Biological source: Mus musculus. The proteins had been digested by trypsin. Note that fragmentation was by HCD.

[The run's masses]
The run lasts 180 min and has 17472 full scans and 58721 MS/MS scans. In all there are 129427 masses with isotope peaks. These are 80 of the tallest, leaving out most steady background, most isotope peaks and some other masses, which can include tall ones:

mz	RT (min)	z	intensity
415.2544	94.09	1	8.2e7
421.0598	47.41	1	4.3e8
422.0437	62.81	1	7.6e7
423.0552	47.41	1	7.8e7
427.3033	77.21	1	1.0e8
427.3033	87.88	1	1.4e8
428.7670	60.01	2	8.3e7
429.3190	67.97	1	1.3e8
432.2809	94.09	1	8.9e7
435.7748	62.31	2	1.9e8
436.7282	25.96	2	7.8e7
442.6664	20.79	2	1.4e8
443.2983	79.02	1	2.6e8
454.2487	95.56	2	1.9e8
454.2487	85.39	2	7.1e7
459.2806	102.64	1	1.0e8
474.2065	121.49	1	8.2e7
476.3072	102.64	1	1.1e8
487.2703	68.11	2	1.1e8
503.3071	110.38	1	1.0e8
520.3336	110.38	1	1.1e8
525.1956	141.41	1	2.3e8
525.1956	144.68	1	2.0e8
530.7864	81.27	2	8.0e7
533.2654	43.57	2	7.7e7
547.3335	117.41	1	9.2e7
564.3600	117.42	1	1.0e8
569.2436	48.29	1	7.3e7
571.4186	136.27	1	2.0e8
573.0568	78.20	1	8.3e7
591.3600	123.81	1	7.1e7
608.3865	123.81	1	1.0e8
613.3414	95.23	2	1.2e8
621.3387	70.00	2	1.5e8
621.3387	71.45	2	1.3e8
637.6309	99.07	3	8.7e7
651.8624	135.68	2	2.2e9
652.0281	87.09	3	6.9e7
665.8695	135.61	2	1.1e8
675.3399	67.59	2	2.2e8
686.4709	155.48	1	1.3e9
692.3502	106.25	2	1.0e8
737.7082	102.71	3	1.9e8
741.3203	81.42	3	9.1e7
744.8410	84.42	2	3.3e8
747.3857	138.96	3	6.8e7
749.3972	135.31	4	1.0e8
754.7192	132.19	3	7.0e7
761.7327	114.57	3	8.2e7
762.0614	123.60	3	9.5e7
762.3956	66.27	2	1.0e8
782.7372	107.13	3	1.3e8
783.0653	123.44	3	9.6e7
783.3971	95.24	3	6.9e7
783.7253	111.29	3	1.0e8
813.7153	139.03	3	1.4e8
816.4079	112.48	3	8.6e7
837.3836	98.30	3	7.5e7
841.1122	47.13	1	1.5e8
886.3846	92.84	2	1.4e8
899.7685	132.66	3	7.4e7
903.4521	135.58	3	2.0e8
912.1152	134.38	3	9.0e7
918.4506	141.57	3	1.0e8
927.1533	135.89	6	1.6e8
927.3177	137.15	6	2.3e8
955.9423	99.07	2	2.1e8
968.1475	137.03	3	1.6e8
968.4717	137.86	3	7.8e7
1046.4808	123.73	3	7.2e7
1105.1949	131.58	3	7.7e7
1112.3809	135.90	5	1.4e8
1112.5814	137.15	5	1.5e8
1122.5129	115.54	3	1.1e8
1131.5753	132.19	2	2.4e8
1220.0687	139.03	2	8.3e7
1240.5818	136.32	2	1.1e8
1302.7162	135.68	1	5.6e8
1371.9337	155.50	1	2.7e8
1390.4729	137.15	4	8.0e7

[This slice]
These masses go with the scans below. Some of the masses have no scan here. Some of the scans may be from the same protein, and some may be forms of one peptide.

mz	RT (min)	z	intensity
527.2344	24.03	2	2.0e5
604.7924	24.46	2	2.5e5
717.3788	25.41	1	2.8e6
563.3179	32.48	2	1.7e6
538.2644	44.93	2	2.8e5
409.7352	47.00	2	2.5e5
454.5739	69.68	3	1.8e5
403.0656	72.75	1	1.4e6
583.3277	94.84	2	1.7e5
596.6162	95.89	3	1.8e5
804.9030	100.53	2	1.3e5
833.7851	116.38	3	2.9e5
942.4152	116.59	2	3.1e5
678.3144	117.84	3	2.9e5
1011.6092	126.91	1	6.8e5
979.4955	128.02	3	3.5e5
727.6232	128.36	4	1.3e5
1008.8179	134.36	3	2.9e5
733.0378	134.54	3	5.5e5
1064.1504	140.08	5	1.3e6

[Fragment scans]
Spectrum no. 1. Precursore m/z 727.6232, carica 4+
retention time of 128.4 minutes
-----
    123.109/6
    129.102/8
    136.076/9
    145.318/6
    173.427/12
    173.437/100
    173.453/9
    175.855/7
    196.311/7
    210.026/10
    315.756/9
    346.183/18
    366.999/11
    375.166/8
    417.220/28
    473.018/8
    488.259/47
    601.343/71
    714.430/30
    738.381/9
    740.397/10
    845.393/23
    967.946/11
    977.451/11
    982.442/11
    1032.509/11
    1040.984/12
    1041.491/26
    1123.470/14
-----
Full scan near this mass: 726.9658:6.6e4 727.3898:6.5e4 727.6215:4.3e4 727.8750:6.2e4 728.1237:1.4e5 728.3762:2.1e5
Proposed peptide: DKAEQC[Carbamidomethyl]IYDLAFKPDGTQLILAAGNR (fairly high, 90%)
Fragment assignments: 601.34 [y6] | 488.26 [y5] | 714.43 [y7] | 417.22 [y4] | 1041.49 [b18(2+) iso1] | 845.39 [b7] | 346.18 [y3] | 1123.47 [b9] | 1040.98 [b18(2+)] | 967.95 [b17-H2O(2+)] | 136.08 [immonium Y]

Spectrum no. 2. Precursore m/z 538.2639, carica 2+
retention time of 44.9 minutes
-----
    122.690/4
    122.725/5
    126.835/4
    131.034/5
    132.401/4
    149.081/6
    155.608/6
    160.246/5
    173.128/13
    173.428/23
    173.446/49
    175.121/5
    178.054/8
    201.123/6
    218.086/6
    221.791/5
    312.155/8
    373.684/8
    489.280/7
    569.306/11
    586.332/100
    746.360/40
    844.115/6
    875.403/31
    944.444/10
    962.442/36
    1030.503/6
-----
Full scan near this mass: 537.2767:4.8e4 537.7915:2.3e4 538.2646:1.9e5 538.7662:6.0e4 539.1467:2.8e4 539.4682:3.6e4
Proposed peptide: LSEC[Carbamidomethyl]PSNLR (high, 99%)
Fragment assignments: 586.33 [y5] | 746.36 [y6] | 962.44 [y8] | 875.40 [y7] | 173.13 [a2] | 569.31 [y5-NH3] | 944.44 [y8-H2O] | 312.16 [b3-H2O] | 373.68 [y6(2+)] | 489.28 [y4] | 201.12 [b2] | 175.12 [y1]

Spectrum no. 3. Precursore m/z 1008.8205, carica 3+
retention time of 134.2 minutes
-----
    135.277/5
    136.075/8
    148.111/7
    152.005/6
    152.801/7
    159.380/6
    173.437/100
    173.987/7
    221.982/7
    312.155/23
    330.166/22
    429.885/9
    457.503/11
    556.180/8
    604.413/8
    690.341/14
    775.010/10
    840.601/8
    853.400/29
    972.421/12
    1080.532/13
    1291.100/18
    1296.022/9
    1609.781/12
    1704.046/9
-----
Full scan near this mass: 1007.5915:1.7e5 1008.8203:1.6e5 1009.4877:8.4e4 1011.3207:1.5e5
Proposed peptide: LSEIPMEAC[Carbamidomethyl]HFVSLESLNLYQNC[Carbamidomethyl]IR with an M+1 precursor (fairly high, 90%)
Fragment assignments: 853.40 [y6] | 312.16 [b3-H2O] | 330.17 [b3] | 1291.10 [y21(2+)] | 690.34 [y5] | 1080.53 [y8] | 1609.78 [y13] | 136.08 [immonium Y]

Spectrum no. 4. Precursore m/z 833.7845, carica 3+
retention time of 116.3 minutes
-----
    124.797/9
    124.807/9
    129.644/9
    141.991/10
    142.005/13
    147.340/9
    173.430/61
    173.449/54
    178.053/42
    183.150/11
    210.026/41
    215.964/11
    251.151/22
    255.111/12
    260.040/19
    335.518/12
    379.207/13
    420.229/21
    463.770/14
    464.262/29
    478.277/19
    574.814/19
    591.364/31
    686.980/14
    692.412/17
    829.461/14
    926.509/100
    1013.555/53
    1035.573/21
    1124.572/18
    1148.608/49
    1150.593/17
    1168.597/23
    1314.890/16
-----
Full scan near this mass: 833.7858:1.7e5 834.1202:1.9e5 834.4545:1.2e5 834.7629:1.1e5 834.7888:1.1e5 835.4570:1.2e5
Proposed peptide: HLQVITLDNNPLQSPPAQIC[Carbamidomethyl]IK (fairly high, 90%)
Fragment assignments: 926.51 [y8] | 1013.56 [y9] | 1148.61 [b10] | 591.36 [b5] | 251.15 [b2] | 420.23 [y3] | 478.28 [b4] | 574.81 [b10(2+)] | 1124.57 [y10-NH3] | 692.41 [b6] | 829.46 [y7] | 379.21 [b3]

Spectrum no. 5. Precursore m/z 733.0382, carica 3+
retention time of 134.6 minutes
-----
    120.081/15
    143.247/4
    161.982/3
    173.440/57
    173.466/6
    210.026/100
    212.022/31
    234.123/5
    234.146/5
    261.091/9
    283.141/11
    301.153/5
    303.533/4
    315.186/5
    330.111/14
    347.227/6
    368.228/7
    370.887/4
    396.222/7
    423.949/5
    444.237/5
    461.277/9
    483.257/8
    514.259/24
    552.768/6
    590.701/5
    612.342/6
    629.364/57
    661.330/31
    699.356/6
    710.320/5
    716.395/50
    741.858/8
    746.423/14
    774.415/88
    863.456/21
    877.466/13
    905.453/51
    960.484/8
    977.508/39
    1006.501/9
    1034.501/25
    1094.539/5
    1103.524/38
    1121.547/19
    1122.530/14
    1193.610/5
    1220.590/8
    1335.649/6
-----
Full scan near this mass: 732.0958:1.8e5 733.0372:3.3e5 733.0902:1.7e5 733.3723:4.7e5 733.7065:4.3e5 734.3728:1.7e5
Proposed peptide: RLEDFLMESVNFSPANLSK (high, 99%)
Fragment assignments: 774.42 [b6] | 629.36 [y6] | 905.45 [b7] | 716.40 [y7] | 977.51 [y9] | 1103.52 [b9-H2O] | 661.33 [b5] | 1034.50 [b8] | 514.26 [b4] | 863.46 [y8] | 1121.55 [b9] | 120.08 [immonium F] | 746.42 [a6] | 877.47 [a7] | 283.14 [internal PAN] | 461.28 [y4] | 1006.50 [a8] | 261.09 [internal ME] | 483.26 [internal PANLS] | 960.48 [y9-NH3] | 1220.59 [b10] | 396.22 [internal PANL] | 612.34 [y6-NH3] | 699.36 [y7-NH3] | 347.23 [y3] | 444.24 [y4-NH3] | 234.15 [y2] | 301.15 [internal SVN] | 315.19 [y6(2+)]

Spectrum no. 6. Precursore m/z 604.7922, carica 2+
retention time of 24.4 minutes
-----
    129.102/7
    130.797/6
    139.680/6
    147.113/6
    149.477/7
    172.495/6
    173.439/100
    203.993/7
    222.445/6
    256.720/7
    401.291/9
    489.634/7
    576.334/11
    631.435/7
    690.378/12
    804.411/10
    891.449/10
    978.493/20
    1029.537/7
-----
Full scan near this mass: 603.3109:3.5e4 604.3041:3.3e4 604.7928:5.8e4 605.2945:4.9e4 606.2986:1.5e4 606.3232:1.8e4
Proposed peptide: ETSSNNSQTLK (high, 99%)
Fragment assignments: 978.49 [y9] | 690.38 [y6] | 576.33 [y5] | 891.45 [y8] | 804.41 [y7] | 129.10 [y1-H2O] | 147.11 [y1]

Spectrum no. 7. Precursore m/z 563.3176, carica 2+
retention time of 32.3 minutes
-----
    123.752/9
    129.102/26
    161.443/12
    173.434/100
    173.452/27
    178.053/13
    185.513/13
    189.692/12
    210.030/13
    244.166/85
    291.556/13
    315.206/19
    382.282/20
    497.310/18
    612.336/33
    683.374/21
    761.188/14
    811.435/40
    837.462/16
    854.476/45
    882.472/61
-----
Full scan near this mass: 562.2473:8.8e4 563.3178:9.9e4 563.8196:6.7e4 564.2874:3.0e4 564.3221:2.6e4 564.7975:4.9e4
Proposed peptide: KGKPPSDTAPK (low, 60%); or something unlisted (low, 40%)
Fragment assignments: 244.17 [y2] | 882.47 [b9] | 854.48 [a9] | 811.44 [b8] | 129.10 [y1-H2O] | 315.21 [y3]

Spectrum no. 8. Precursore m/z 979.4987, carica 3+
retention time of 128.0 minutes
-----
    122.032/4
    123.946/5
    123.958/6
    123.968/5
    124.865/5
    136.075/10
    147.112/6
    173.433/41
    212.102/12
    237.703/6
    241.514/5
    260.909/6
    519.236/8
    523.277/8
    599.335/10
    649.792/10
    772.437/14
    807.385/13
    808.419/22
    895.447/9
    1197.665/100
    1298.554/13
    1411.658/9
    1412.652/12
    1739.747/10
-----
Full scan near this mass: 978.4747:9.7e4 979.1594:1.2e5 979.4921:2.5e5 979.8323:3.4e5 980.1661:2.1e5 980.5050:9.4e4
Proposed peptide: HLTELDVSC[Carbamidomethyl]NEIQTVPSQIGNLEALR (low, 60%); or something unlisted (low, 40%)
Fragment assignments: 1197.67 [y11] | 808.42 [b7] | 772.44 [y7] | 1298.55 [b11] | 1412.65 [b12 iso1] | 649.79 [b11(2+)] | 599.34 [y11(2+)] | 1411.66 [b12] | 895.45 [b8] | 519.24 [b9-H2O(2+)]

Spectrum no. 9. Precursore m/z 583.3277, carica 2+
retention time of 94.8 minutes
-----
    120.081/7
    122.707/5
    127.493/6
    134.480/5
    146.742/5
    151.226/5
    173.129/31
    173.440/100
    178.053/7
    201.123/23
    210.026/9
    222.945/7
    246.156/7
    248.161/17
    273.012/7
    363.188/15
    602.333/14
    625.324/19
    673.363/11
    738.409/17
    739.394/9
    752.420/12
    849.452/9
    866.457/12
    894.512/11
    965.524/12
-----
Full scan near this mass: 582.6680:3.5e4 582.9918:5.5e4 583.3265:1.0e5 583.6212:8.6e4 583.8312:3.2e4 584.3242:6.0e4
Proposed peptide: SLVQLYVDTK (high, 99%)
Fragment assignments: 173.13 [a2] | 201.12 [b2] | 625.32 [y5] | 248.16 [y2] | 738.41 [y6] | 363.19 [y3] | 866.46 [y7] | 965.52 [y8] | 849.45 [y7-NH3]

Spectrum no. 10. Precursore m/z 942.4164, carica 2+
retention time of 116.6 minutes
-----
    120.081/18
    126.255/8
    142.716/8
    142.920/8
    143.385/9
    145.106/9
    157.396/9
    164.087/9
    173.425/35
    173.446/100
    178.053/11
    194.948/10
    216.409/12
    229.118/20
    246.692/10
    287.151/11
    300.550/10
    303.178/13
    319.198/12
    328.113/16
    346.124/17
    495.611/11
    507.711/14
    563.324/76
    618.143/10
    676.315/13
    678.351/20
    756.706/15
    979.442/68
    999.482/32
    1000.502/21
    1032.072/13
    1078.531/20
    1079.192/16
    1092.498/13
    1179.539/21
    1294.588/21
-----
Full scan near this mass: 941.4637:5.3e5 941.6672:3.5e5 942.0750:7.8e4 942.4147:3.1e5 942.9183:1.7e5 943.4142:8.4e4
Proposed peptide: LDETMDSIGEDDPFTAK (fairly high, 90%)
Fragment assignments: 563.32 [y5] | 979.44 [y9] | 1294.59 [y12] | 1179.54 [y11] | 678.35 [y6] | 229.12 [b2] | 120.08 [immonium F] | 346.12 [internal DET] | 328.11 [internal DDP] | 319.20 [y3]

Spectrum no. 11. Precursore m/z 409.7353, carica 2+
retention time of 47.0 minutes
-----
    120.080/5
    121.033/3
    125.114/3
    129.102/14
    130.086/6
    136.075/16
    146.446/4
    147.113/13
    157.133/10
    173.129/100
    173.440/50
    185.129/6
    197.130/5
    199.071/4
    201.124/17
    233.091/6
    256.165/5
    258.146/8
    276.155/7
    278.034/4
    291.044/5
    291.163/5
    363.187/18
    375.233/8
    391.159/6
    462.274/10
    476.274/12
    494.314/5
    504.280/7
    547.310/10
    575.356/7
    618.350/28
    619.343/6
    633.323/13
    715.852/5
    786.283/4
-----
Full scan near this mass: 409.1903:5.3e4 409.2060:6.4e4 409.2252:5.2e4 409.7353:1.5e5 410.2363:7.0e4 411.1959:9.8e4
Proposed peptide: SLAALSEK (high, 99%)
Fragment assignments: 173.13 [a2] | 618.35 [y6] | 363.19 [y3] | 201.12 [b2] | 129.10 [y1-H2O] | 147.11 [y1] | 476.27 [y4] | 547.31 [y5] | 157.13 [internal LA-CO] | 258.15 [y2-H2O] | 276.16 [y2] | 185.13 [internal LA] | 130.09 [y1-NH3] | 256.17 [internal LAA]

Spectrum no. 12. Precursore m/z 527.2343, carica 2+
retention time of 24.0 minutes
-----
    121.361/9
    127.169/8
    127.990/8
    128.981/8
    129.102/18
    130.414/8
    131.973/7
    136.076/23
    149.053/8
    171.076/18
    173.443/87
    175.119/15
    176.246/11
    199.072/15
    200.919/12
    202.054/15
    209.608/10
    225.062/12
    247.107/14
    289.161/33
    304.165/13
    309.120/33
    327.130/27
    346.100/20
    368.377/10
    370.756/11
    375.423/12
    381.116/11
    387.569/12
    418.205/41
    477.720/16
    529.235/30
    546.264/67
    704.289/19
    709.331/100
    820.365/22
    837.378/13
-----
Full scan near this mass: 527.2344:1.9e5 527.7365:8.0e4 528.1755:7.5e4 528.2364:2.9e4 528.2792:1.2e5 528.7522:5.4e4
Proposed peptide: ESQYQENR (high, 99%)
Fragment assignments: 709.33 [y5] | 546.26 [y4] | 418.21 [y3] | 289.16 [y2] | 529.24 [y4-NH3] | 327.13 [b3-H2O] | 136.08 [immonium Y] | 820.37 [y6-NH3] | 175.12 [y1] | 199.07 [b2-H2O] | 837.38 [y6]

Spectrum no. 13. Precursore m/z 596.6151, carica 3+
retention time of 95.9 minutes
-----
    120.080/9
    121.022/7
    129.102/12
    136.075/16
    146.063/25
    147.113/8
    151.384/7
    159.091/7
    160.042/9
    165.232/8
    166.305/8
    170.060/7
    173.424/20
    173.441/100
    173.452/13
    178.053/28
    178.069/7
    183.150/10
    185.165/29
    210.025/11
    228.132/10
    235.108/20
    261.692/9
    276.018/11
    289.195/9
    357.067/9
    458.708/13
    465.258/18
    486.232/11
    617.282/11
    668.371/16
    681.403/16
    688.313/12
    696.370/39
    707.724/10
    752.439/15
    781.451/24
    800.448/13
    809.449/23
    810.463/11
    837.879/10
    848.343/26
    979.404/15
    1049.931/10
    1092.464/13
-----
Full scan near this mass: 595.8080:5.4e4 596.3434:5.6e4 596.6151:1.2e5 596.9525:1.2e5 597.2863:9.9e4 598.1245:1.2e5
Proposed peptide: AEREPLLMC[Carbamidomethyl]AC[Carbamidomethyl]YFK (high, 99%)
Fragment assignments: 696.37 [b6] | 848.34 [y6] | 809.45 [b7] | 235.11 [b4-NH3(2+)] | 668.37 [a6] | 136.08 [immonium Y] | 1092.46 [y8] | 129.10 [y1-H2O] | 688.31 [y5] | 617.28 [y4] | 486.23 [b4] | 120.08 [immonium F] | 147.11 [y1]

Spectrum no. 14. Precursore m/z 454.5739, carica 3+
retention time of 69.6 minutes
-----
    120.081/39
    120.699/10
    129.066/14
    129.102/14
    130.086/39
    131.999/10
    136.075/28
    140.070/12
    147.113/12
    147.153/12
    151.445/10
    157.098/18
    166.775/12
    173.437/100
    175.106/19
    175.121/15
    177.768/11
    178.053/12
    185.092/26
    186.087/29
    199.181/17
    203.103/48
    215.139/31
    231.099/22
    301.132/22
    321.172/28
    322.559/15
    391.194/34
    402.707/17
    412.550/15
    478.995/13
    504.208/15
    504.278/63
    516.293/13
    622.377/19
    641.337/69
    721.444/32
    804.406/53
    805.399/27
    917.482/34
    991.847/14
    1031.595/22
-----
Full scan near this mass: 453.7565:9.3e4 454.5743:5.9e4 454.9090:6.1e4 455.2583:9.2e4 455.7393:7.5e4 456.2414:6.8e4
Proposed peptide: TTEILYHLSER (high, 99%)
Fragment assignments: 641.34 [y5] | 504.28 [y4] | 804.41 [y6] | 203.10 [b2] | 391.19 [y3] | 917.48 [y7] | 136.08 [immonium Y] | 321.17 [y5(2+)] | 185.09 [b2-H2O] | 301.13 [internal YH] | 231.10 [internal TE] | 175.11 [a2] | 402.71 [y6(2+)] | 175.12 [y1]

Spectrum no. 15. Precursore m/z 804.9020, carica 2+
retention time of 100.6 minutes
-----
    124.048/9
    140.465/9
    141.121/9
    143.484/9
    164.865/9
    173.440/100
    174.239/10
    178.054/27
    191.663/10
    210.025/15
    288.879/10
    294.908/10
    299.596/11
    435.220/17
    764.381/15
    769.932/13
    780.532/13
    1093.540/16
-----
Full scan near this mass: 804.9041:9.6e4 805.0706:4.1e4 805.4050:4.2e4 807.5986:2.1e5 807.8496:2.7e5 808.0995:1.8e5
Proposed peptide: LSDSLDTLSEISSNK (low, 60%); or something unlisted (low, 40%)
Fragment assignments: 435.22 [y4] | 1093.54 [y10] | 764.38 [y7]

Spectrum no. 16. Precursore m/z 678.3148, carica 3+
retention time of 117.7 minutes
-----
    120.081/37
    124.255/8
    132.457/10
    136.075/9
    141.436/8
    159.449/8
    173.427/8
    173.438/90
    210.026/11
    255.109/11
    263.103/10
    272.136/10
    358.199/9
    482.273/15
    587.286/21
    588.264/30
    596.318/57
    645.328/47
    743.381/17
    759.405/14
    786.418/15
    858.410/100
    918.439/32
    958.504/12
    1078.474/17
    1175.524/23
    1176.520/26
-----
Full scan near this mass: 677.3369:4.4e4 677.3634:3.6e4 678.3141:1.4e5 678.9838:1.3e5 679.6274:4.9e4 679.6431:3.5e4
Proposed peptide: DRPLNFDPC[Carbamidomethyl]C[Carbamidomethyl]ISYFTK (high, 99%)
Fragment assignments: 858.41 [b7] | 596.32 [b5] | 645.33 [y5] | 120.08 [immonium F] | 918.44 [y7] | 588.26 [y9(2+)] | 1176.52 [y9 iso1] | 1175.52 [y9] | 587.29 [internal PLNFD] | 1078.47 [y8] | 743.38 [b6] | 482.27 [b4] | 255.11 [b2-NH3] | 272.14 [b2] | 263.10 [internal FD] | 136.08 [immonium Y]

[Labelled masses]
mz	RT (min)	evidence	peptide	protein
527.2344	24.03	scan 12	ESQYQENR	Lrch3
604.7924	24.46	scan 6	ETSSNNSQTLK	Ift122
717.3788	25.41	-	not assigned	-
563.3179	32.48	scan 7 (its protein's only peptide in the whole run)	KGKPPSDTAPK (uncertain)	Top2b, if the peptide is right (rests on one peptide)
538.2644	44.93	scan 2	LSEC[Carbamidomethyl]PSNLR	Gml2
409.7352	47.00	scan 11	SLAALSEK	Haus1
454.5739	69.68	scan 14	TTEILYHLSER	Haus1
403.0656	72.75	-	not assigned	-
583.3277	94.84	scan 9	SLVQLYVDTK	Ift122
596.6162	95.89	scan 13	AEREPLLMC[Carbamidomethyl]AC[Carbamidomethyl]YFK	Ift122
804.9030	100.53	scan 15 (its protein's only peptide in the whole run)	LSDSLDTLSEISSNK (uncertain)	Clip4, if the peptide is right (rests on one peptide)
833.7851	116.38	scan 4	HLQVITLDNNPLQSPPAQIC[Carbamidomethyl]IK	Lrch3
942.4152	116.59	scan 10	LDETMDSIGEDDPFTAK	Ift122
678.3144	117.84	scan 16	DRPLNFDPC[Carbamidomethyl]C[Carbamidomethyl]ISYFTK	Ift122
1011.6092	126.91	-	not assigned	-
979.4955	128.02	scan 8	HLTELDVSC[Carbamidomethyl]NEIQTVPSQIGNLEALR (uncertain)	Lrch3, if the peptide is right
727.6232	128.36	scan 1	DKAEQC[Carbamidomethyl]IYDLAFKPDGTQLILAAGNR	Ift122
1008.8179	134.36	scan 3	LSEIPMEAC[Carbamidomethyl]HFVSLESLNLYQNC[Carbamidomethyl]IR with an M+1 precursor	Lrch3
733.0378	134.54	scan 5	RLEDFLMESVNFSPANLSK	Haus1
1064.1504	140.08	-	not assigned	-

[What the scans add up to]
- Scans 1, 6, 9, 10, 13 and 16: 6 peptides of Intraflagellar transport protein 122 homolog (Ift122, Q6NWV3). These scans cover residues 9-34, 217-232, 744-757, 777-786 and 1067-1094 of its 1182 residues.
- Scans 3, 4 and 12: 3 peptides of DISP complex protein LRCH3 (Lrch3, Q8BVU0). These scans cover residues 94-118, 242-263 and 351-358 of its 778 residues. Scan 8 may belong here too.
- Scans 5, 11 and 14: 3 peptides of HAUS augmin-like complex subunit 1 (Haus1, Q8BHX1). These scans cover residues 33-43, 71-89 and 216-223 of its 278 residues.